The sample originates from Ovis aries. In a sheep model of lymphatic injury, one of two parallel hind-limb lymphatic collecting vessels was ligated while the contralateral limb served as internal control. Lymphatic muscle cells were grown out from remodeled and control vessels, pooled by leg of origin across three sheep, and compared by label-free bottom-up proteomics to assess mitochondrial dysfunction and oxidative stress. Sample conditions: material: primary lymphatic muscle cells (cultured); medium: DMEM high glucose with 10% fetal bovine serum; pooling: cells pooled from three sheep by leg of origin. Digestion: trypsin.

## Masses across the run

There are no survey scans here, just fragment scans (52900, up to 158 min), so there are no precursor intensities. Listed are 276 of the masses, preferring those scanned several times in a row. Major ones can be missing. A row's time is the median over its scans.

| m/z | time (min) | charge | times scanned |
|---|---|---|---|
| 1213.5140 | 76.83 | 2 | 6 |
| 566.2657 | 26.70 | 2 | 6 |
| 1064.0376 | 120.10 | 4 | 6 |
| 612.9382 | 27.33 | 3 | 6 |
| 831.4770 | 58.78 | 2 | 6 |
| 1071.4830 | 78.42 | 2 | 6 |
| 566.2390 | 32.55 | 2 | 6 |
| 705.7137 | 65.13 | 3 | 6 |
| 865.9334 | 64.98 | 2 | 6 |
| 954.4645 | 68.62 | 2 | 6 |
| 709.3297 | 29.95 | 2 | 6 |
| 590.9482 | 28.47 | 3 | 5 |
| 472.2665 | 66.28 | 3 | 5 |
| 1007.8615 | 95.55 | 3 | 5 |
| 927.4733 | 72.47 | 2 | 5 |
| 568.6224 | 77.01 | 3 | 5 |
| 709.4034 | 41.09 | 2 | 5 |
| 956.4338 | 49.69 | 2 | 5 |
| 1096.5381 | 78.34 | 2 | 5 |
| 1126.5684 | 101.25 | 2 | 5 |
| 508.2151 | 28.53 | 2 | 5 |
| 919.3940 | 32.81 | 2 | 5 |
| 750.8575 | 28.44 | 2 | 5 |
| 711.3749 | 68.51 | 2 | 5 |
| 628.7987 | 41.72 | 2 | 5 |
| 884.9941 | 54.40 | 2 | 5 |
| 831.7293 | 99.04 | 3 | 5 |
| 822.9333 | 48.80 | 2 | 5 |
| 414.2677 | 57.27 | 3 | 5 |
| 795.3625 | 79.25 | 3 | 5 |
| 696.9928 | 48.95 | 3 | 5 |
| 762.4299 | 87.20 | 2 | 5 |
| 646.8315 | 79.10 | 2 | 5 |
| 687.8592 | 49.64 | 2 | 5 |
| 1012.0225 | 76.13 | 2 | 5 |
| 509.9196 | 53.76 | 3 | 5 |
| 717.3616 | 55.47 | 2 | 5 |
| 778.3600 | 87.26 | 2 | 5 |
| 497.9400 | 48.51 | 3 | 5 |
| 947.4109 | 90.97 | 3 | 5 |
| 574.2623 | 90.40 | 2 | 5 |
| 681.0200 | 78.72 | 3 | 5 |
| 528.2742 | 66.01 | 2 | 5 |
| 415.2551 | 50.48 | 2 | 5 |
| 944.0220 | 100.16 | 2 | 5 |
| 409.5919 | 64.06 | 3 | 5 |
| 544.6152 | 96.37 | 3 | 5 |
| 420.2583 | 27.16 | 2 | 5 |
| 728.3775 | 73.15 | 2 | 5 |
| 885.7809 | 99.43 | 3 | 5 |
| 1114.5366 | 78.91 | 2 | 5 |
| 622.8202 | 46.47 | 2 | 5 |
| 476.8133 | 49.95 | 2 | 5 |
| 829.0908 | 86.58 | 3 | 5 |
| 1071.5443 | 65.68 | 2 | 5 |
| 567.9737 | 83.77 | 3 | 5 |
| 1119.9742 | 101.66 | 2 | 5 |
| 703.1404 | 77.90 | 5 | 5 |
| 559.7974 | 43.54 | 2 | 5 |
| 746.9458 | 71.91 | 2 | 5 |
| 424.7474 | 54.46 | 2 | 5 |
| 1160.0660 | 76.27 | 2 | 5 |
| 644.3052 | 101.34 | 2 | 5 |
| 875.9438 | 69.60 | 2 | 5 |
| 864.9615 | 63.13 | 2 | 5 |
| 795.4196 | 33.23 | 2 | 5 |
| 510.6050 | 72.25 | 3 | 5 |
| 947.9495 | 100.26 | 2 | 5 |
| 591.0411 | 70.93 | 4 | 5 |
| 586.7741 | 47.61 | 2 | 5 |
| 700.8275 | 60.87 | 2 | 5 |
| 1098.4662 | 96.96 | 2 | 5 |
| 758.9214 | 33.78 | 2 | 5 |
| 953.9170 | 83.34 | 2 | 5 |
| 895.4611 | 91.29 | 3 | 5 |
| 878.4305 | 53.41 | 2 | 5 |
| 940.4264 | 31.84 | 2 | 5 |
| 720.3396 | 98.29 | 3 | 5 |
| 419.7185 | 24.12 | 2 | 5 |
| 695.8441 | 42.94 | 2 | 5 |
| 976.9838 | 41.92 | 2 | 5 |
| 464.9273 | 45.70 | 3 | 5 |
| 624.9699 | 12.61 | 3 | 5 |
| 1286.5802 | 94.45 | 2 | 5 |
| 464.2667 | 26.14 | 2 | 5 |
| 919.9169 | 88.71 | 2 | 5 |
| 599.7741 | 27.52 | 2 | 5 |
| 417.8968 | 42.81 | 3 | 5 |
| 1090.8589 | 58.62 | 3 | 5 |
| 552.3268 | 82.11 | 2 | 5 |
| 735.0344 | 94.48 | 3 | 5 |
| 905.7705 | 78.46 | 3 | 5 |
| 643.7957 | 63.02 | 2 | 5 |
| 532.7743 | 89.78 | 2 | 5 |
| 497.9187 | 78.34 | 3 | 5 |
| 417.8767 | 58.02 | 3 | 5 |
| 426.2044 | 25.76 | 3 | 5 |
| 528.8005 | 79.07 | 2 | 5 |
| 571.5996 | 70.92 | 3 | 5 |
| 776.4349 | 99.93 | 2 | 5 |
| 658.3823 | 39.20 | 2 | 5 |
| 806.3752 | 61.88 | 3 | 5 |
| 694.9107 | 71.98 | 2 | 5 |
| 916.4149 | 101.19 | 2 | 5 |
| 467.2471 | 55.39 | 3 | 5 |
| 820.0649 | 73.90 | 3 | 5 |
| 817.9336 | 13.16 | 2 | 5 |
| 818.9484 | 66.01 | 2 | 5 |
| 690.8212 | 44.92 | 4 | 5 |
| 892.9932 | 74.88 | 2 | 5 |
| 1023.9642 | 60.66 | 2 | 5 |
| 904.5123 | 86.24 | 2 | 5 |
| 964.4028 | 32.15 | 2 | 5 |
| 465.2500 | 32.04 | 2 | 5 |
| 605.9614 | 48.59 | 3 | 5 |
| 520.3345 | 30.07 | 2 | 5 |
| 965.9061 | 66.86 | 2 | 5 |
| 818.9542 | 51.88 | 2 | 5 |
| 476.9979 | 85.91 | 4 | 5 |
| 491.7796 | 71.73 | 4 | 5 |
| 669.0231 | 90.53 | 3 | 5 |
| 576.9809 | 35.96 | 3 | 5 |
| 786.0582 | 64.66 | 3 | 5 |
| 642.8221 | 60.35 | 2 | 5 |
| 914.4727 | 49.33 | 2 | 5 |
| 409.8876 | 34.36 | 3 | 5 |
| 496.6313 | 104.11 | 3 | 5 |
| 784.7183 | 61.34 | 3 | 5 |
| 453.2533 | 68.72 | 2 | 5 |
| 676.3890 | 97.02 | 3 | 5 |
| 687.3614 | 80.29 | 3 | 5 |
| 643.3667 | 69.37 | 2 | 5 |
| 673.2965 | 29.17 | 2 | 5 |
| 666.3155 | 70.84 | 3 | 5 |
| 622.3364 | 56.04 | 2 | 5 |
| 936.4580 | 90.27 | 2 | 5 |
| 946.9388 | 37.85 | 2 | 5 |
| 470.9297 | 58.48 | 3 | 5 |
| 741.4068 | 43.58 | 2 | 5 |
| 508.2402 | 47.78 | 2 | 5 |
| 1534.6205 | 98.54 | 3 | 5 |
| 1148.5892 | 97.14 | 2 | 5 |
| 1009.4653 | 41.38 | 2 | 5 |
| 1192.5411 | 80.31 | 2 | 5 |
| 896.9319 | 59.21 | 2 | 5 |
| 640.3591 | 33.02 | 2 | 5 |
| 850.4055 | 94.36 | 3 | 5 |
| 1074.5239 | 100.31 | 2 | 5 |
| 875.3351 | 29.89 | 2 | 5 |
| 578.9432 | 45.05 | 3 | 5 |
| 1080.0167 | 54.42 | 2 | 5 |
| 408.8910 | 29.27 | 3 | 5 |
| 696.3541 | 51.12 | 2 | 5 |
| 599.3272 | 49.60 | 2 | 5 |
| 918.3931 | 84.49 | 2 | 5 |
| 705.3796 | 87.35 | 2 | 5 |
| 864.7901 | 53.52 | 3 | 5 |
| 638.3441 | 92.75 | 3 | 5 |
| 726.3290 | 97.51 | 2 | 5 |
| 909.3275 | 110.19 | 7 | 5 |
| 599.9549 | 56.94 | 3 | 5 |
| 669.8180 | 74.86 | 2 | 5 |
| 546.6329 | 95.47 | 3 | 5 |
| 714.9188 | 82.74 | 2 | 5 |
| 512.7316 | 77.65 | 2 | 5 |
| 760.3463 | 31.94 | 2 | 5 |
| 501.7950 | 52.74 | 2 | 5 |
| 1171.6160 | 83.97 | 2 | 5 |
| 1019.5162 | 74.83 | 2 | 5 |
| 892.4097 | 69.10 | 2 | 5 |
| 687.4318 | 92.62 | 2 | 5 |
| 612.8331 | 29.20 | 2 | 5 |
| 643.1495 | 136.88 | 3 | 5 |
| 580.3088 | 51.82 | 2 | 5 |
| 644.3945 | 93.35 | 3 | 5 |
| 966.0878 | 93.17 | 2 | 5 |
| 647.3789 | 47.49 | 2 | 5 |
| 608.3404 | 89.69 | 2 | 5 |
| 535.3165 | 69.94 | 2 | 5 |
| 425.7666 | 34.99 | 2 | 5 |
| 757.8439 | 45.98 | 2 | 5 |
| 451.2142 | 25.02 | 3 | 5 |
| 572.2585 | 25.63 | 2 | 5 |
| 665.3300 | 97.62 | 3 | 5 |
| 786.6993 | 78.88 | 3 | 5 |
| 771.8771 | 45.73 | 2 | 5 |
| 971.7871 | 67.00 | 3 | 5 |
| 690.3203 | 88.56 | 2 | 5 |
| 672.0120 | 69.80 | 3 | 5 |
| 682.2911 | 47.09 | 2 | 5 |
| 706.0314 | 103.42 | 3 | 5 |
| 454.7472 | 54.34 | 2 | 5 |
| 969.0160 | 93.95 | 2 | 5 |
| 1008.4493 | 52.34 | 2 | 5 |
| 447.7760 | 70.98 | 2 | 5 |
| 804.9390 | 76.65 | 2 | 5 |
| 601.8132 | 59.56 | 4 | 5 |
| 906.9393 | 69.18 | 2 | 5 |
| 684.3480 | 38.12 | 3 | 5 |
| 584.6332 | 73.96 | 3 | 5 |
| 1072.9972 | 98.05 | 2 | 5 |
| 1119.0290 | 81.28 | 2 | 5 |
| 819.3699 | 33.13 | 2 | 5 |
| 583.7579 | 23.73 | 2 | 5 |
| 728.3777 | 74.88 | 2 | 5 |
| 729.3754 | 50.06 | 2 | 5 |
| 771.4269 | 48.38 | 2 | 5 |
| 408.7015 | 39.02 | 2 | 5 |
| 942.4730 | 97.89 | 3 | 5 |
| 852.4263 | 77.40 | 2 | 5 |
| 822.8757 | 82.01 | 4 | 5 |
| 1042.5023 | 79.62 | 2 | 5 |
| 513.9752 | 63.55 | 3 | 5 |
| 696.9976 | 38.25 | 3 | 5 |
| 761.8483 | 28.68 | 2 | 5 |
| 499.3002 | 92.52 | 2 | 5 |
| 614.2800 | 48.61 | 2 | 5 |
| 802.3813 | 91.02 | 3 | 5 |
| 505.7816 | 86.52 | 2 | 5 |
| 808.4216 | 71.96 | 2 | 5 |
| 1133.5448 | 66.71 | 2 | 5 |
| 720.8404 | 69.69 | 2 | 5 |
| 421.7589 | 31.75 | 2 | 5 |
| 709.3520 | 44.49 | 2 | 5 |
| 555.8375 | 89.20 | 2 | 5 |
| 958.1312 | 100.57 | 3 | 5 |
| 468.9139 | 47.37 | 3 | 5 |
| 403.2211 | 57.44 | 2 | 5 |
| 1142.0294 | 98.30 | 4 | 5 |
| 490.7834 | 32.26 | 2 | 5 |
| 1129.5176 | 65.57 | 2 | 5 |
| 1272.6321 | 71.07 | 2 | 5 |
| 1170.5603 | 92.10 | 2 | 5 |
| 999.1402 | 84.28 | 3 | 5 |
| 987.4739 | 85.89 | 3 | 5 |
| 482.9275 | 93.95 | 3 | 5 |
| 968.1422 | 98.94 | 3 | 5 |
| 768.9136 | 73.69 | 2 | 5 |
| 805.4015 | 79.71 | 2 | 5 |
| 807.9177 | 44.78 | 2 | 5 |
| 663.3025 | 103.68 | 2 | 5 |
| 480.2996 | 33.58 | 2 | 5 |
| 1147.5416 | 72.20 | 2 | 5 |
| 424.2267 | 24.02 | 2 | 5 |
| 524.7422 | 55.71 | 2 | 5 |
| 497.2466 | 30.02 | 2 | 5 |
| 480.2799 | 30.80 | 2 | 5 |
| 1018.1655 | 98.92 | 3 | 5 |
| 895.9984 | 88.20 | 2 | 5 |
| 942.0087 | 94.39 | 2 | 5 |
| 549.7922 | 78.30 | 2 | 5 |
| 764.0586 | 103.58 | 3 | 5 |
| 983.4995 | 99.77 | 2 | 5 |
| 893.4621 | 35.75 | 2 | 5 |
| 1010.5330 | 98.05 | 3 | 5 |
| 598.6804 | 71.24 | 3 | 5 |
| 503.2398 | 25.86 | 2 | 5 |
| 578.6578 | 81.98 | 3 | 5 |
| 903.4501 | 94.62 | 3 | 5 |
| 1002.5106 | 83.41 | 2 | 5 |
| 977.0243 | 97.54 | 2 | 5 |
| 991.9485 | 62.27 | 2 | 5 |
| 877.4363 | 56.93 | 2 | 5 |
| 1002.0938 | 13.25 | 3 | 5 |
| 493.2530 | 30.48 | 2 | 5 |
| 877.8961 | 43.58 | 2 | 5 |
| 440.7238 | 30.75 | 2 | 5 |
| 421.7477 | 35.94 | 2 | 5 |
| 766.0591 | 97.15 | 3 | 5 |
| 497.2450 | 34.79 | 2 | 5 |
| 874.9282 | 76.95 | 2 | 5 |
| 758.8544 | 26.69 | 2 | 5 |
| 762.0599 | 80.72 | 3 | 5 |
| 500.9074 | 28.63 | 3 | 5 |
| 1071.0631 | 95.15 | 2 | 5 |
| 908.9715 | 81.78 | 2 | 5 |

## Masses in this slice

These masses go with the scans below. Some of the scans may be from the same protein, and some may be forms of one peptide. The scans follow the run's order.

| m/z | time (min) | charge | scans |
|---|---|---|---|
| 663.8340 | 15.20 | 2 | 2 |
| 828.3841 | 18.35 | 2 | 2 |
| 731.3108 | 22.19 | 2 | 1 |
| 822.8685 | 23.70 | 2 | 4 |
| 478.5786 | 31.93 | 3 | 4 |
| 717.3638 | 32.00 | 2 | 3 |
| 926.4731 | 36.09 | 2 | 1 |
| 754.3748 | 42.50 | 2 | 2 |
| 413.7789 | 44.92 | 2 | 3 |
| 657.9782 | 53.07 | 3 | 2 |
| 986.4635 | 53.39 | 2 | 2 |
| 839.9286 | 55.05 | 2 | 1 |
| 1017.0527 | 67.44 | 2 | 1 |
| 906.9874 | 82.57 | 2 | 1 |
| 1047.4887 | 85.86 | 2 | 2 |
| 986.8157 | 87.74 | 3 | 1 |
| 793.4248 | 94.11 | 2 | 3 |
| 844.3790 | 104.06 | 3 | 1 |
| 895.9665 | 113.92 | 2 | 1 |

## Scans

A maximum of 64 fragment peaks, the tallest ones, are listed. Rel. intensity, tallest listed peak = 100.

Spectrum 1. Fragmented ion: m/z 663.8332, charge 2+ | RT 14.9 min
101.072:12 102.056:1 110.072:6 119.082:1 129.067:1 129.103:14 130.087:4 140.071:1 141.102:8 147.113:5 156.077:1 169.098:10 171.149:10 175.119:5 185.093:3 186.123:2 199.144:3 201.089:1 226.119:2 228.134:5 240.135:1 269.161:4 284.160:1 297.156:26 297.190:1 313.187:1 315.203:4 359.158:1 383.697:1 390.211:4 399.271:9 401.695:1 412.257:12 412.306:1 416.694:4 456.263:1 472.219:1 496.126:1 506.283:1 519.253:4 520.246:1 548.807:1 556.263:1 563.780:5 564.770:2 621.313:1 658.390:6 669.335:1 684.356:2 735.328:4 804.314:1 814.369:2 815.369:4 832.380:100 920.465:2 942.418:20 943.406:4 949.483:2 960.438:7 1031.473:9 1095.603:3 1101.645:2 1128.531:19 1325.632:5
Marked peaks:
y1+ +R 175.119
y4+ +GSA 390.211
y5+ +E 519.253
y7+ +SE 735.328
y8+ +P 832.380
y8++ 416.694
y9+ +Q 960.438
y10+ +A 1031.473
y11+ +P 1128.531
y11++ 564.770
b2+ +VV 199.144
y7-H2O++ 359.158
y8-H2O+ 814.369
y9-NH3+ 943.406
a2+ 171.149
internal PA-CO 141.102
internal PA 169.098
internal PS 185.093
internal QP 226.119
internal PAQ 297.156
immonium Q 101.072
immonium E 102.056
Peptide call: VVPAQPSEEGSAR (99%)

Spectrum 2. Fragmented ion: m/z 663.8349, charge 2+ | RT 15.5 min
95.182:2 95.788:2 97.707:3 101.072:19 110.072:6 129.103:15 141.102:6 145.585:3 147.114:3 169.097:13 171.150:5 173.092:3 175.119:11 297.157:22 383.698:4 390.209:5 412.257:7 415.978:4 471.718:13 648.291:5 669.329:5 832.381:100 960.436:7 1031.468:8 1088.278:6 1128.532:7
Same precursor as scan 1. The peaks in common include scan 1's y1+, y4+, y8+, y9+, y10+ and y11+.
Marked peaks:
y1+ +R 175.119
y4+ +GSA 390.209
y6+ +EE 648.291
y8+ +PS 832.381
y9+ +Q 960.436
y10+ +A 1031.468
y11+ +P 1128.532
y9-H2O++ 471.718
a2+ 171.150
internal PA-CO 141.102
internal PA 169.097
internal PAQ 297.157
immonium Q 101.072
Peptide call: VVPAQPSEEGSAR (99%)

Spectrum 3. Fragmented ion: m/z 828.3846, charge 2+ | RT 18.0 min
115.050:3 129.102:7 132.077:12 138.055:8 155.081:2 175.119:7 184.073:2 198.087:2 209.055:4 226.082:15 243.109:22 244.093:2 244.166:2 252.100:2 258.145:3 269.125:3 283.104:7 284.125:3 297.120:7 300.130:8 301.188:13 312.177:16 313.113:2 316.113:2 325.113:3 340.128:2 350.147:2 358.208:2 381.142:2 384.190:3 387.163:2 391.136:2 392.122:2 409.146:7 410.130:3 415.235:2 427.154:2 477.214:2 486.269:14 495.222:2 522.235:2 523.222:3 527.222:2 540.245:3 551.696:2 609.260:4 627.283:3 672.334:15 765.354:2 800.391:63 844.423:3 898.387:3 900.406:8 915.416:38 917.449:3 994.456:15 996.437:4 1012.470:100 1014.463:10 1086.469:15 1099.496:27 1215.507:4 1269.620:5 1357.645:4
Marked peaks:
y2+ +PK 244.166
y3+ +G 301.188
y5+ +GQ 486.269
y7+ +GE 672.334
y9+ +GA 800.391
y10+ +N(deam) 915.416
y11+ +P 1012.470
y12+ +S 1099.496
y14+ +GL 1269.620
b2+ +NQ 243.109
b3+ +G 300.130
b4+ +S 387.163
y1-H2O+ 129.102
y10-NH3+ 898.387
y11-H2O+ 994.456
b2-NH3+ 226.082
b3-NH3+ 283.104
b5-NH3+ 427.154
b6-NH3+ 540.245
internal GP 155.081
internal N(deam)GA 244.093
internal SGL 258.145
Peptide call: NQGSGLSPN(deam)GAGEGQGPK (99%)

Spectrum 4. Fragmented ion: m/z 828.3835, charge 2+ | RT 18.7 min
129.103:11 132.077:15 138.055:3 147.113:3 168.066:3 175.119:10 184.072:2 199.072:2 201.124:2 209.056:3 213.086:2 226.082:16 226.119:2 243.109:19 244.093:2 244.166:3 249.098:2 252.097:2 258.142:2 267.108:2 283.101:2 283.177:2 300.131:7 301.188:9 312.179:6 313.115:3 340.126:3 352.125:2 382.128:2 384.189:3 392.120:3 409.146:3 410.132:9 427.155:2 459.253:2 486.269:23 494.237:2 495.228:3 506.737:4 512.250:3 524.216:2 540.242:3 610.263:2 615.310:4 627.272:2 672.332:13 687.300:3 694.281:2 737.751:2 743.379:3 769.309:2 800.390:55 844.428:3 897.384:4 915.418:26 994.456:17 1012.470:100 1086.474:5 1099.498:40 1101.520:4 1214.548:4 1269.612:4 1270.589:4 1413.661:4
Same precursor as scan 3. The peaks in common include that scan's y3+, y5+, y7+, y9+, y10+, y11+, y12+ and y14+.
Marked peaks:
y1+ +K 147.113
y2+ +P 244.166
y3+ +G 301.188
y5+ +GQ 486.269
y6+ +E 615.310
y7+ +G 672.332
y9+ +GA 800.390
y10+ +N(deam) 915.418
y11+ +P 1012.470
y11++ 506.737
y12+ +S 1099.498
y14+ +GL 1269.612
y16+ +GS 1413.661
b2+ +NQ 243.109
b3+ +G 300.131
y1-H2O+ 129.103
y3-H2O+ 283.177
y11-H2O+ 994.456
b2-NH3+ 226.082
b3-NH3+ 283.101
b5-NH3+ 427.155
b6-NH3+ 540.242
b7-NH3+ 627.272
internal LS 201.124
internal PN(deam) 213.086
internal N(deam)GA 244.093
Peptide call: NQGSGLSPN(deam)GAGEGQGPK (99%)

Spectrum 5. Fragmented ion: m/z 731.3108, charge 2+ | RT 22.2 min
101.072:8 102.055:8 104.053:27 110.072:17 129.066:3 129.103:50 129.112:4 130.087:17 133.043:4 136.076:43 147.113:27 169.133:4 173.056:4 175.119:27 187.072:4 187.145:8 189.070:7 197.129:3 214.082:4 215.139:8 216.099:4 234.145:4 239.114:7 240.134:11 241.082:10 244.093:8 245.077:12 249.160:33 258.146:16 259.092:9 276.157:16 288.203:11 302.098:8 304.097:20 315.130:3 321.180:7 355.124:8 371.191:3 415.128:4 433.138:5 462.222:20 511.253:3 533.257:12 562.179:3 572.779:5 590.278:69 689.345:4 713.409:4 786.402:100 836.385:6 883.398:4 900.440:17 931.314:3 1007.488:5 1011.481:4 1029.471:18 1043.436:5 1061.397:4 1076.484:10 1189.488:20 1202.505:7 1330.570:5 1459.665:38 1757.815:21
Marked peaks:
y1+ +K 147.113
y2+ +E 276.157
y4+ +GE 462.222
y5+ +A 533.257
y6+ +G 590.278
y7+ +V 689.345
y8+ +P 786.402
y9+ +N 900.440
y10+ +E 1029.471
y13+ +GDE 1330.570
b2+ +MG 189.070
b3+ +D 304.097
b4+ +E 433.138
b5+ +E 562.179
y1-H2O+ 129.103
y1-NH3+ 130.087
y2-H2O+ 258.146
y10-H2O+ 1011.481
b4-H2O+ 415.128
internal GA-CO 101.072
internal GA 129.066
internal PV-CO 169.133
internal GD 173.056
internal GE 187.072
internal PV 197.129
internal EN-CO 216.099
internal EE-H2O 241.082
internal EN 244.093
internal DE 245.077
internal EE 259.092
internal GDE 302.098
internal GAGE 315.130
internal PVGAGE 511.253
immonium E 102.055
immonium M 104.053
Peptide call: MGDEENPVGAGEEK (99%)

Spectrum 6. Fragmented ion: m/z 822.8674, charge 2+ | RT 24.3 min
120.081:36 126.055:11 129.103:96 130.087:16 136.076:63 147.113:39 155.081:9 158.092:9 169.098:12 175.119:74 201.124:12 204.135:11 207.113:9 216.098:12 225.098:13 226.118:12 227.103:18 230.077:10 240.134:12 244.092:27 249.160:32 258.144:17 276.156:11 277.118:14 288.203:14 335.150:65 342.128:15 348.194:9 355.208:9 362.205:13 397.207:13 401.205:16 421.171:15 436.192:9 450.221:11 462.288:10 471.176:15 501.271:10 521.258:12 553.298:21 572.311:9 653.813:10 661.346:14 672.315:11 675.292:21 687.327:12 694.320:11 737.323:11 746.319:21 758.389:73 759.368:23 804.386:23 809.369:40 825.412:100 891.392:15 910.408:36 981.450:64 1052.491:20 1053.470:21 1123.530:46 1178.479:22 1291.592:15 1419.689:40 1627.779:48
Marked peaks:
y1+ +K 147.113
y2+ +E 276.156
y4+ +SS 450.221
y5+ +A 521.258
y9+ 809.369
y10+ +T 910.408
y11+ +A 981.450
y12+ +A 1052.491
y13+ +A 1123.530
y1-H2O+ 129.103
y1-NH3+ 130.087
y2-H2O+ 258.144
internal GSA 216.098
immonium F 120.081
Peptide call: GTSFEAAATSGGSASSEK (99%)

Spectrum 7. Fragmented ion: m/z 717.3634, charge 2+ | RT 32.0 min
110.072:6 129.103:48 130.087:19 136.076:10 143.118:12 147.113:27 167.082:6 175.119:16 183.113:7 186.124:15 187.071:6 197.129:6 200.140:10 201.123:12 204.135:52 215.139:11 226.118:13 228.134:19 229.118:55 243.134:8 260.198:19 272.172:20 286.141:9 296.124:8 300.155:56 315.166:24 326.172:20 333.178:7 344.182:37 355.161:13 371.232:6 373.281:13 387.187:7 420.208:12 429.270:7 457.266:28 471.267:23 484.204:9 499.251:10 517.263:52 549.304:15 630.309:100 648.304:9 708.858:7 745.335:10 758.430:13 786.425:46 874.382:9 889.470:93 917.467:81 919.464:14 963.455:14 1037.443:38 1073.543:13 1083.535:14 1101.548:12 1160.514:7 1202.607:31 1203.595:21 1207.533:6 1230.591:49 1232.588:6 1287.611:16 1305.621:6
Marked peaks:
y1+ +K 147.113
y2+ +G 204.135
y3+ +E 333.178
y4+ +S 420.208
y5+ +P 517.263
y6+ +M 648.304
y9+ +PAF 963.455
b2+ +LS 201.123
b3+ +N 315.166
b4+ +R 471.267
b7+ +PAF 786.425
b8+ +M 917.467
b10+ +PS 1101.548
b11+ +E 1230.591
b12+ +G 1287.611
y1-H2O+ 129.103
y1-NH3+ 130.087
y2-H2O+ 186.124
y5-H2O+ 499.251
b2-H2O+ 183.113
b10-H2O+ 1083.535
a7+ 758.430
a8+ 889.470
prec-NH3++ 708.858
Peptide call: LSNRPAFMPSEGK (50%); ISNRPAFMPSEGK (50%)
Likely interfering peptide: IDAVYEDPQEEK, charge 2, m/z 718.33; its peaks: b2+ 229.118, b3+ 300.155, y5+ 630.309, y6+ 745.335, y7+ 874.382, y8+ 1037.443, b10+ 1160.514

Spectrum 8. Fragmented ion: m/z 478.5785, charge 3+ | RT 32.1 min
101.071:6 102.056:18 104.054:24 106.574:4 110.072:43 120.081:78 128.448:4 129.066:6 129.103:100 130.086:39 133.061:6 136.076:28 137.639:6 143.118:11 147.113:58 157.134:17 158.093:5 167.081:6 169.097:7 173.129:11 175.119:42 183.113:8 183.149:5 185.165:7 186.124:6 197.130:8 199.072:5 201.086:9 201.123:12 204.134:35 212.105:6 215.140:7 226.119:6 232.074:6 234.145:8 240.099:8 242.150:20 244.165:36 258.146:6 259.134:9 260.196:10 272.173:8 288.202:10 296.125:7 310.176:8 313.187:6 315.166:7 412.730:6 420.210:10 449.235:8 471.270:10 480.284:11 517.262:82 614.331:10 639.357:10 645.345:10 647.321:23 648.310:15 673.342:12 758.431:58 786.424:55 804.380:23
Marked peaks:
y1+ +K 147.113
y2+ +G 204.134
y4+ +SE 420.210
y5+ +P 517.262
y5++ 259.134
y6+ +M 648.310
b2+ +LS 201.123
b3+ +N 315.166
b4+ +R 471.270
b6+ +PA 639.357
b7+ +F 786.424
y1-H2O+ 129.103
y1-NH3+ 130.086
y2-H2O+ 186.124
b2-H2O+ 183.113
a2+ 173.129
a7+ 758.431
internal PA 169.097
immonium E 102.056
immonium M 104.054
immonium F 120.081
Peptide call: LSNRPAFMPSEGK (50%); ISNRPAFMPSEGK (50%)

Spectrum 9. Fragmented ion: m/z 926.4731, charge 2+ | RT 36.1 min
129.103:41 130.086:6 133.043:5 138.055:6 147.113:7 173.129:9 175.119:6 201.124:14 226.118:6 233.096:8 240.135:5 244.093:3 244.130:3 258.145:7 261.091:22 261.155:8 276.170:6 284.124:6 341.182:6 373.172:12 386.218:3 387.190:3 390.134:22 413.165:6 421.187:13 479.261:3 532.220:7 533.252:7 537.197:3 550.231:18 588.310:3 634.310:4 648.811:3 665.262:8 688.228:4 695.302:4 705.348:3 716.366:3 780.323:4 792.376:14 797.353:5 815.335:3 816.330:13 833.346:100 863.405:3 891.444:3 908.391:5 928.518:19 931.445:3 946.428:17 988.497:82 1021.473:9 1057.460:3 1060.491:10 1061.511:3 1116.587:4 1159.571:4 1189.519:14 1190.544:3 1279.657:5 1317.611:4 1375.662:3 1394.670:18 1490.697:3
Marked peaks:
y1+ +K 147.113
y5+ 533.252
y6+ +T 634.310
y7+ +A 705.348
y8+ +S 792.376
y9+ +V 891.444
y10+ +P 988.497
y11+ +K 1116.587
y12+ +Y 1279.657
y13+ +D 1394.670
b2+ +SL 201.124
y1-H2O+ 129.103
y1-NH3+ 130.086
y2-H2O+ 258.145
y3-H2O+ 387.190
b4-H2O+ 341.182
a2+ 173.129
internal TGVD 373.172
Peptide call: SLTGVDYKPVSATGAEEK (99%)

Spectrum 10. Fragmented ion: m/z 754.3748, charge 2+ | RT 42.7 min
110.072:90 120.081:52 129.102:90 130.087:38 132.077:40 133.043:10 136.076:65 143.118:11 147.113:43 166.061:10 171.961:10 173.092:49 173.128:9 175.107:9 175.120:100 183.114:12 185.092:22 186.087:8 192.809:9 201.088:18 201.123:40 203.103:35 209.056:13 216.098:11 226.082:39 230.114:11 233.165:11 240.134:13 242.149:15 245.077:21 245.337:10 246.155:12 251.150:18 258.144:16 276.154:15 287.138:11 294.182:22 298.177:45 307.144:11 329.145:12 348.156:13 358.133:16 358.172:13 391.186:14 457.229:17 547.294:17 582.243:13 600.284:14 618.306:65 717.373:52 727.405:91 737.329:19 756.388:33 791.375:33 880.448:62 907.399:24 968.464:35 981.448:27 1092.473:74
Marked peaks: -
Peptide call: no reliable match

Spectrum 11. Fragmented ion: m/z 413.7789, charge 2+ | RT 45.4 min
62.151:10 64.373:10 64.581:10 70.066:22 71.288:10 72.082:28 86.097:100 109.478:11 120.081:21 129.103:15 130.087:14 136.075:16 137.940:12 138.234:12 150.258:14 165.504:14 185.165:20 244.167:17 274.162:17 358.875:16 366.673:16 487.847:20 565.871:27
Marked peaks:
y2+ +PK 244.167
y1-H2O+ 129.103
y1-NH3+ 130.087
immonium P 70.066
immonium V 72.082
immonium L/I 86.097
Peptide call: KVKGLGPK (60%); other (40%)

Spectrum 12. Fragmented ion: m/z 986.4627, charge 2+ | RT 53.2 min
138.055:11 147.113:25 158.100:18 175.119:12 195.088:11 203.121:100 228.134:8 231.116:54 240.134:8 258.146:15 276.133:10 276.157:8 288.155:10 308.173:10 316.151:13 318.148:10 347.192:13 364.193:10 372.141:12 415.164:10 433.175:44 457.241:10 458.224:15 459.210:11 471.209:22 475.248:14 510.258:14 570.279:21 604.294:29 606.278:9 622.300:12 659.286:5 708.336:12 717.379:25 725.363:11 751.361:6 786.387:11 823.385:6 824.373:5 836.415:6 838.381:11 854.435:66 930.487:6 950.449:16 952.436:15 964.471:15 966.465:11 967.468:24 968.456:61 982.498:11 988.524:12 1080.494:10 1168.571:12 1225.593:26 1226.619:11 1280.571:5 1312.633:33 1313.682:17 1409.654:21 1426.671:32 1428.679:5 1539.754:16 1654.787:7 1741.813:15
Marked peaks:
y1+ +K 147.113
y2+ +E 276.157
y3+ +A 347.192
y4+ +Q 475.248
y5+ +E 604.294
y6+ +L 717.379
y7+ +H 854.435
y8+ +Q 982.498
y9+ +W 1168.571
y10+ +G 1225.593
y11+ +S 1312.633
y12+ +N 1426.671
y13+ +I 1539.754
y14+ +D 1654.787
y15+ +S 1741.813
b2+ +MV 231.116
b3+ +S 318.148
b4+ +D 433.175
y2-H2O+ 258.146
y4-H2O+ 457.241
y4-NH3+ 458.224
y12-NH3+ 1409.654
b4-H2O+ 415.164
a2+ 203.121
internal IN 228.134
internal SDI 316.151
Peptide call: MVSDINSGWQHLEQAEK (99%)

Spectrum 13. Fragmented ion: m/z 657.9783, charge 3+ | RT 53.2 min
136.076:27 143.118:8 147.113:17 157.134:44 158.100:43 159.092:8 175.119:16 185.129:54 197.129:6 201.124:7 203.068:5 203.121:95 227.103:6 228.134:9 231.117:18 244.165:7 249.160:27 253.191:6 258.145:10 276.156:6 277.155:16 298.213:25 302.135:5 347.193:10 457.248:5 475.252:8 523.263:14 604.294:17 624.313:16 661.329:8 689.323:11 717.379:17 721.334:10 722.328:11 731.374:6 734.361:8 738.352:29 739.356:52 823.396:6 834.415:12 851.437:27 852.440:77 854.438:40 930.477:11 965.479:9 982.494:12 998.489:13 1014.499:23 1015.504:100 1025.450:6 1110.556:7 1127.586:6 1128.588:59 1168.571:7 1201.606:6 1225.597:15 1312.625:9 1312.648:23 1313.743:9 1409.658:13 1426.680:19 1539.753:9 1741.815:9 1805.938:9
The same neutral mass as scan 12, in a different charge state and at about the same time. The peaks in common include scan 12's y7+, y8+, y9+, y10+, y11+, y12+, y13+ and y15+.
Marked peaks:
y1+ +K 147.113
y2+ +E 276.156
y3+ +A 347.193
y4+ +Q 475.252
y5+ +E 604.294
y6+ +L 717.379
y7+ +H 854.438
y8+ +Q 982.494
y9+ +W 1168.571
y10+ +G 1225.597
y11+ +S 1312.625
y12+ +N 1426.680
y13+ +I 1539.753
y15+ +SD 1741.815
b2+ +MV 231.117
y2-H2O+ 258.145
y12-NH3+ 1409.658
a2+ 203.121
internal VSD 302.135
immonium W 159.092
Peptide call: MVSDINSGWQHLEQAEK (99%)

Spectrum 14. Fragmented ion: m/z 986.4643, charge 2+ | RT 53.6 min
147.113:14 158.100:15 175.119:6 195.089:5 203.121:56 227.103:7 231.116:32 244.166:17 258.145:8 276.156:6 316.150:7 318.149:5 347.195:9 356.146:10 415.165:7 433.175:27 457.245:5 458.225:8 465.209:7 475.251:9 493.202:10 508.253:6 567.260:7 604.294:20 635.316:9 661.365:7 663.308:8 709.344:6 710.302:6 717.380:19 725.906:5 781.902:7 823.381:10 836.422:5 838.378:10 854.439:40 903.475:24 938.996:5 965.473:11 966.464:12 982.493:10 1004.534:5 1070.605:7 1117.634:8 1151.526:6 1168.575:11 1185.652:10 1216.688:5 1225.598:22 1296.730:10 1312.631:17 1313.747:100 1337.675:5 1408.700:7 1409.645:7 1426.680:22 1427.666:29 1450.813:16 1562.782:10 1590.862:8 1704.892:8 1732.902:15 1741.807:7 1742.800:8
Same neutral mass as scan 13, at another charge and at about the same time. The peaks in common include that scan's y6+, y7+, y8+, y9+, y10+, y11+, y12+ and y15+.
Marked peaks:
y1+ +K 147.113
y2+ +E 276.156
y3+ +A 347.195
y4+ +Q 475.251
y5+ +E 604.294
y6+ +L 717.380
y7+ +H 854.439
y8+ +Q 982.493
y9+ +W 1168.575
y10+ +G 1225.598
y11+ +S 1312.631
y12+ +N 1426.680
y15+ +SDI 1741.807
b2+ +MV 231.116
b3+ +S 318.149
b4+ +D 433.175
y2-H2O+ 258.145
y4-H2O+ 457.245
y4-NH3+ 458.225
y7-H2O+ 836.422
y8-NH3+ 965.473
y12-NH3+ 1409.645
b4-H2O+ 415.165
a2+ 203.121
internal SDI 316.150
internal QHLE 508.253
y15+ isotope 1742.800
Peptide call: MVSDINSGWQHLEQAEK (99%)

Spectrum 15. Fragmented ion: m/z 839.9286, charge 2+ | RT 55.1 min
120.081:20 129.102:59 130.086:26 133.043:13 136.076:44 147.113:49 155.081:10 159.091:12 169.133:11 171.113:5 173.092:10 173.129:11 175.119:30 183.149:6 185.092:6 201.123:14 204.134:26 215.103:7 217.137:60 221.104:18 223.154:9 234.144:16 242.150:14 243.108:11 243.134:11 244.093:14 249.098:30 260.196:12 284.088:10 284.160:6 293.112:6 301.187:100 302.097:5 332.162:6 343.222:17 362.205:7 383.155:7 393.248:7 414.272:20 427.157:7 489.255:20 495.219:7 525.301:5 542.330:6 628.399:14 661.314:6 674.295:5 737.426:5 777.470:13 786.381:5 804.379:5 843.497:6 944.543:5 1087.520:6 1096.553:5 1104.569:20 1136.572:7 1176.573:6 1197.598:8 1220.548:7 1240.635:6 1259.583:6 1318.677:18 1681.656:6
Marked peaks:
y1+ +K 147.113
y2+ +G 204.134
y3+ +P 301.187
y4+ +L 414.272
y5+ +Q 542.330
y8+ +STI 843.497
y9+ +T 944.543
y10+ +C(cam) 1104.569
b3+ +MLS 332.162
y1-H2O+ 129.102
y1-NH3+ 130.086
y3-NH3+ 284.160
y5-NH3+ 525.301
a2+ 217.137
immonium C(cam) 133.043
Peptide call: MLSSGVC(cam)TSTIQLPGK (99%)

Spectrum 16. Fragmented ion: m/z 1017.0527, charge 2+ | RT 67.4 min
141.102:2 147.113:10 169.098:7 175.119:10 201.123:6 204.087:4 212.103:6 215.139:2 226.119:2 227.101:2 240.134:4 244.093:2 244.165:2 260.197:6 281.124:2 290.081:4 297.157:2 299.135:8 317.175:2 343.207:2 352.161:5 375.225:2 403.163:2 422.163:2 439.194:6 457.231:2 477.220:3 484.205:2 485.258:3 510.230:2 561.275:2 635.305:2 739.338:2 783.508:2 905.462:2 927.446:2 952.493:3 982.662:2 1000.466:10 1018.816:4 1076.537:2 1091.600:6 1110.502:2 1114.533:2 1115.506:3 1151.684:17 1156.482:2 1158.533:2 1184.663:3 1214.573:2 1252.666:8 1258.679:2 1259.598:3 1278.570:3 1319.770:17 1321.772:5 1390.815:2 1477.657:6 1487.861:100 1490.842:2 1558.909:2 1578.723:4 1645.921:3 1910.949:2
Marked peaks:
y1+ +R 175.119
y3+ +PA 343.207
y7+ 783.508
y11+ 1151.684
y13+ +PA 1319.770
y14+ +A 1390.815
y15+ +P 1487.861
y16+ +A 1558.909
y17+ +S 1645.921
b3-H2O+ 212.103
b4-H2O+ 299.135
internal AP-CO 141.102
internal AP 169.098
internal LT 215.139
internal APA 240.134
Peptide call: ASASASAPAPAPAAEILLTPAR (90%)

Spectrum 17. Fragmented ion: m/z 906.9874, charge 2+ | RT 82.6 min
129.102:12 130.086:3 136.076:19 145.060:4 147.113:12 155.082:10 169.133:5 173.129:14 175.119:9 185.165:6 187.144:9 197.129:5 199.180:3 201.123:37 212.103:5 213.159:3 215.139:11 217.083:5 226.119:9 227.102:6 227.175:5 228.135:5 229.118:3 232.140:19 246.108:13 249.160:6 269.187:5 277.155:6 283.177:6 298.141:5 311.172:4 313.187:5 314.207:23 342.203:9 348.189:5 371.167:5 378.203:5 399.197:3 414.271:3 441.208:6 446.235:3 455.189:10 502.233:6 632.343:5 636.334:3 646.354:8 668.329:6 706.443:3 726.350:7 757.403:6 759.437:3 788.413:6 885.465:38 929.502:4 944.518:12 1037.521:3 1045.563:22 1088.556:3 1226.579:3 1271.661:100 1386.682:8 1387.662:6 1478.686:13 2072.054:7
Marked peaks:
y1+ +R 175.119
y2+ +G 232.140
y4+ +VD 446.235
y6+ +SL 646.354
y7+ +L 759.437
y9+ +GQ 944.518
y10+ +T 1045.563
y12+ +PE 1271.661
y12++ 636.334
y13+ +D 1386.682
b2+ +SL 201.123
b3+ +L 314.207
b10-NH3+ 1037.521
a2+ 173.129
internal LV-CO 185.165
internal LL-CO 199.180
internal LV 213.159
internal PE 227.102
internal LL 227.175
internal LD 229.118
internal LLD 342.203
Peptide call: SLLLDPETGQLSLVDGR (99%)

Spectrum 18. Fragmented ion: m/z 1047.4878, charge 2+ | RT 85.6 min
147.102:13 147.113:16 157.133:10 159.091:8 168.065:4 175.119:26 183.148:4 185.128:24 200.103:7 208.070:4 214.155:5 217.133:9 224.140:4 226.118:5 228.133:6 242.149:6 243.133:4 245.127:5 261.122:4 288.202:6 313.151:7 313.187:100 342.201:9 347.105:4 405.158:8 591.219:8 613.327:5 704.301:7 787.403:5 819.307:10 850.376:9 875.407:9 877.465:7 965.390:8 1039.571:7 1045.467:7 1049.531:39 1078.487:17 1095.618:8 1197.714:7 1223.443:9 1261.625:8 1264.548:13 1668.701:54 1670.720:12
Marked peaks:
y1+ +K 147.113
y6+ 850.376
y8+ +ID 1078.487
y10+ +GE 1264.548
y13+ +PFC(cam) 1668.701
b2+ +IA 185.128
b3+ +Q 313.187
a2+ 157.133
internal AQ 200.103
internal QI-CO 214.155
internal PF-CO 217.133
internal QI 242.149
internal EI 243.133
internal PF 245.127
internal PFC(cam) 405.158
internal PFC(cam)GE 591.219
immonium W 159.091
Peptide call: IAQIPFC(cam)GEIDC(cam)EDWIK (99%)

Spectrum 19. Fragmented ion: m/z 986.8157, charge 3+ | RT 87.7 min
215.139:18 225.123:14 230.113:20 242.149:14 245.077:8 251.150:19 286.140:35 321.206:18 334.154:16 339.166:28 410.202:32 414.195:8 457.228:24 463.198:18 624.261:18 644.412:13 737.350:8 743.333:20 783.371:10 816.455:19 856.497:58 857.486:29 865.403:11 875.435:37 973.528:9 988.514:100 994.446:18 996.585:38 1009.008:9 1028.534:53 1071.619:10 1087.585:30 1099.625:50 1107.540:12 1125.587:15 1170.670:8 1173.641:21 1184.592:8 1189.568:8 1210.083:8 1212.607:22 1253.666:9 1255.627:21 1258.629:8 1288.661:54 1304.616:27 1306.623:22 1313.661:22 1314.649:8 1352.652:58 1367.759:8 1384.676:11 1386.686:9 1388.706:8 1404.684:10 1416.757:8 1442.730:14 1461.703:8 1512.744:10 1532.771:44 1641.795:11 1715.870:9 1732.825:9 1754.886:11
Marked peaks:
y9+ 875.435
y10+ +I 988.514
y11+ +H 1125.587
y12+ +S 1212.607
y13+ +T 1313.661
y14+ +A 1384.676
y15+ +Q 1512.744
y16+ +E 1641.795
y17+ +L 1754.886
y19++ +YV 1009.008
b2-H2O+ 225.123
b4-H2O+ 339.166
b5-H2O+ 410.202
a2+ 215.139
internal GAI 242.149
Peptide call: ELGGAIDSGAAYVLEQATSHIGNSTQAAAR (90%)

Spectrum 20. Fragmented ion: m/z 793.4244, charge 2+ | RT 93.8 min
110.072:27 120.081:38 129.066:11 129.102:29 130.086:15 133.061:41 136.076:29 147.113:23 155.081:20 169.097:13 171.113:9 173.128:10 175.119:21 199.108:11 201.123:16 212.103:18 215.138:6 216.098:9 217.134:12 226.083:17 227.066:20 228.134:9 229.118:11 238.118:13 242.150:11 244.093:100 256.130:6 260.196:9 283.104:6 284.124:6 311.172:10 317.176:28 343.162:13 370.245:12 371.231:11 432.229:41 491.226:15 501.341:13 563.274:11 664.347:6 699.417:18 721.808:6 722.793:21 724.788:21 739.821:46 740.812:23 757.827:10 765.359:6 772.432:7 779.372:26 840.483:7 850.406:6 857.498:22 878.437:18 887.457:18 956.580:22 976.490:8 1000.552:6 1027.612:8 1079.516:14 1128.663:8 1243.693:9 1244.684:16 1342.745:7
Marked peaks:
y1+ +K 147.113
y2+ +L 260.196
y4+ +LQ 501.341
y7+ +QDL 857.498
y8+ +V 956.580
y9+ +A 1027.612
y10+ +T 1128.663
y11+ +D 1243.693
y12+ +V 1342.745
b2+ +DQ 244.093
b3+ +V 343.162
y1-H2O+ 129.102
y1-NH3+ 130.086
y3-H2O+ 370.245
y3-NH3+ 371.231
y7-NH3+ 840.483
b2-H2O+ 226.083
b2-NH3+ 227.066
a2+ 216.098
Peptide call: DQVDTAVQDLLQLK (99%)

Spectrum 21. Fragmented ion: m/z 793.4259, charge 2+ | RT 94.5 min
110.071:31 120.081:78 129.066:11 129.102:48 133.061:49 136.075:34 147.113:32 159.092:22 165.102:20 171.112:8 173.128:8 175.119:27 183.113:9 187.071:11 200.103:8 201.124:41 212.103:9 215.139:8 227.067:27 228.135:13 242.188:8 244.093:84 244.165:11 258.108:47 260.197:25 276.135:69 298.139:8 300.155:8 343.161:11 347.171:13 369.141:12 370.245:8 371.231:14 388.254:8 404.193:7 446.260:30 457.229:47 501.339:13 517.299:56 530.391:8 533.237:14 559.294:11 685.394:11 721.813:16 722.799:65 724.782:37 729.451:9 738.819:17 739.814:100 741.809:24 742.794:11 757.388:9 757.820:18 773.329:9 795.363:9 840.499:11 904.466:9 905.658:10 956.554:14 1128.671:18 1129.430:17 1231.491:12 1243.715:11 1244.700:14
The same precursor as scan 20. Recurring here: that scan's b2+, b3+, y1+, y2+, y4+ and y10+.
Marked peaks:
y1+ +K 147.113
y2+ +L 260.197
y3+ +Q 388.254
y4+ +L 501.339
y6+ +DL 729.451
y10+ 1128.671
b2+ +DQ 244.093
b3+ +V 343.161
y1-H2O+ 129.102
y2-H2O+ 242.188
y3-H2O+ 370.245
y3-NH3+ 371.231
b2-NH3+ 227.067
Peptide call: DQVDTAVQDLLQLK (99%)

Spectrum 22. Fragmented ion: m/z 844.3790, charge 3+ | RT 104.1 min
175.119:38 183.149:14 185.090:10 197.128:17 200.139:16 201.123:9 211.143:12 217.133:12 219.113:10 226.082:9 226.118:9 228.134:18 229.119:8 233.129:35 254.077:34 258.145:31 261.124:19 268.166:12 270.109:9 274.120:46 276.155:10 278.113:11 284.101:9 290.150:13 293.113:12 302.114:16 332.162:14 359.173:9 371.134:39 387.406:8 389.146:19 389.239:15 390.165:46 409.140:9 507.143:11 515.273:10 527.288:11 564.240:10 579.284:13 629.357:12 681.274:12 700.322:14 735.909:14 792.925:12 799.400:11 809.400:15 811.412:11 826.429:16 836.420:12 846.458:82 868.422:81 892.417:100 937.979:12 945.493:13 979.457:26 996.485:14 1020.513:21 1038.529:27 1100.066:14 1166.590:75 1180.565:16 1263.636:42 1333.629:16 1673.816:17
Marked peaks:
y2+ +EK 276.155
y3+ +L 389.239
y8+ 868.422
y9+ +Q 996.485
y11+ +GL 1166.590
b2+ +DW 302.114
b3+ +S 389.146
y2-H2O+ 258.145
y9-NH3+ 979.457
b2-H2O+ 284.101
b3-H2O+ 371.134
a2+ 274.120
internal SFP 332.162
internal PYE 390.165
Peptide call: DWSFPYEYNYGLQGGMSFLEK (90%)

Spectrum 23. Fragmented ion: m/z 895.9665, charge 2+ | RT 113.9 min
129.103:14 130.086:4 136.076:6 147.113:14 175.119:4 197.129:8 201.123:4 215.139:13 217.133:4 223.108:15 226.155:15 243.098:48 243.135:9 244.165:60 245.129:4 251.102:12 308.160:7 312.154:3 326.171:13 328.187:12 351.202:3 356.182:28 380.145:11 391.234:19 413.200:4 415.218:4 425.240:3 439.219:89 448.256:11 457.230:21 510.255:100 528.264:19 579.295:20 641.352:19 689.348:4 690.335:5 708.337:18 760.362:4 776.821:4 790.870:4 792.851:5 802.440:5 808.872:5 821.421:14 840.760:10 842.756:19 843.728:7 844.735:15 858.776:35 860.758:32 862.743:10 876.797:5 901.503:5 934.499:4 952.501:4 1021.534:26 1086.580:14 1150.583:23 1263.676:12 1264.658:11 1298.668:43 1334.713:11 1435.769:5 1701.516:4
Marked peaks:
y1+ +K 147.113
y2+ +P 244.165
y3+ +F 391.234
y4+ +G 448.256
y5+ +M 579.295
y6+ +E 708.337
y7+ +I 821.421
y8+ +L 934.499
y9+ +S 1021.534
y10+ +E 1150.583
y11+ +L 1263.676
y12+ +A 1334.713
y13+ +T 1435.769
b2+ +(ac)-AE 243.098
b3+ +L 356.182
b4+ +T 457.230
b5+ +A 528.264
b6+ +L 641.352
y1-H2O+ 129.103
y1-NH3+ 130.086
y2-H2O+ 226.155
y6-H2O+ 690.335
b4-H2O+ 439.219
b5-H2O+ 510.255
b9-H2O+ 952.501
a3+ 328.187
internal LT-H2O 197.129
internal SL 201.123
internal LT 215.139
internal FP-CO 217.133
internal EL 243.135
internal FP 245.129
internal ELTA 415.218
Peptide call: (ac)-AELTALESLIEMGFPK (99%)

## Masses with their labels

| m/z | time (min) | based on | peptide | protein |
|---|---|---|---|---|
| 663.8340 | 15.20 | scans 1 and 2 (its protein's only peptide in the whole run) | VVPAQPSEEGSAR | EIF4B (rests on one peptide) |
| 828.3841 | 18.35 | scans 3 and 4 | NQGSGLSPN(deam)GAGEGQGPK | EPRS1 |
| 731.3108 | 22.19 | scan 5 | MGDEENPVGAGEEK | TARS1 |
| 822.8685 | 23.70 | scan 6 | GTSFEAAATSGGSASSEK | Electron transfer flavoprotein subunit alpha (A0A6P3EMP3) |
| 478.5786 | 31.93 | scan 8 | LSNRPAFMPSEGK (I or L uncertain) | Uncharacterized protein (A0A6P7ERK2) |
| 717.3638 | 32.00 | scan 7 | LSNRPAFMPSEGK (I or L uncertain) | Uncharacterized protein (A0A6P7ERK2) |
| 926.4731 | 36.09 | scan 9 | SLTGVDYKPVSATGAEEK | EPRS1 |
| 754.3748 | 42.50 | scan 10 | unlabelled | - |
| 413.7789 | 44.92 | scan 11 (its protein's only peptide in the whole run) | KVKGLGPK (uncertain) | S1 RNA-binding domain-containing protein 1 (A0A836A782), if the peptide is right (rests on one peptide) |
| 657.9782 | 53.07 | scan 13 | MVSDINSGWQHLEQAEK | Uncharacterized protein (A0A6P7ERK2) |
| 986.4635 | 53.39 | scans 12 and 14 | MVSDINSGWQHLEQAEK | Uncharacterized protein (A0A6P7ERK2) |
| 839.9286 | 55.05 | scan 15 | MLSSGVC(cam)TSTIQLPGK | NADP-retinol dehydrogenase (A0A6P3TR50) |
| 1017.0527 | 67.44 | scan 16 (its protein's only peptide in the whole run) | ASASASAPAPAPAAEILLTPAR | Integral membrane protein 2 (B3VSC0) (rests on one peptide) |
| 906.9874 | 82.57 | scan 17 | SLLLDPETGQLSLVDGR | PLBD2 |
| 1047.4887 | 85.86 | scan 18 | IAQIPFC(cam)GEIDC(cam)EDWIK | EPRS1 |
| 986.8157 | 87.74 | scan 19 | ELGGAIDSGAAYVLEQATSHIGNSTQAAAR | GB1/RHD3-type G domain-containing protein (A0A835ZM39) |
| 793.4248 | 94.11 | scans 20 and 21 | DQVDTAVQDLLQLK | EPRS1 |
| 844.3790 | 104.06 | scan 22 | DWSFPYEYNYGLQGGMSFLEK | GB1/RHD3-type G domain-containing protein (A0A835ZM39) |
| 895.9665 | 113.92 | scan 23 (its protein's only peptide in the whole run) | (ac)-AELTALESLIEMGFPK | UBXN1 (rests on one peptide) |

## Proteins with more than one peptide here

- Scans 3, 4, 9, 18, 20 and 21: 4 peptides of Glutamyl-prolyl-tRNA synthetase 1 (EPRS1, A0AC11B8G5). These scans cover residues 932-945, 950-967, 998-1015 and 1448-1464 of its 1518 residues.
- Scans 7, 8, 12, 13 and 14: 2 peptides of Uncharacterized protein (JEQ12_005272, A0A6P7ERK2). These scans cover residues 366-395 of its 911 residues.
- Scans 19 and 22: 2 peptides of GB1/RHD3-type G domain-containing protein (JEQ12_011171, A0A835ZM39). These scans cover residues 212-232 and 496-525 of its 539 residues.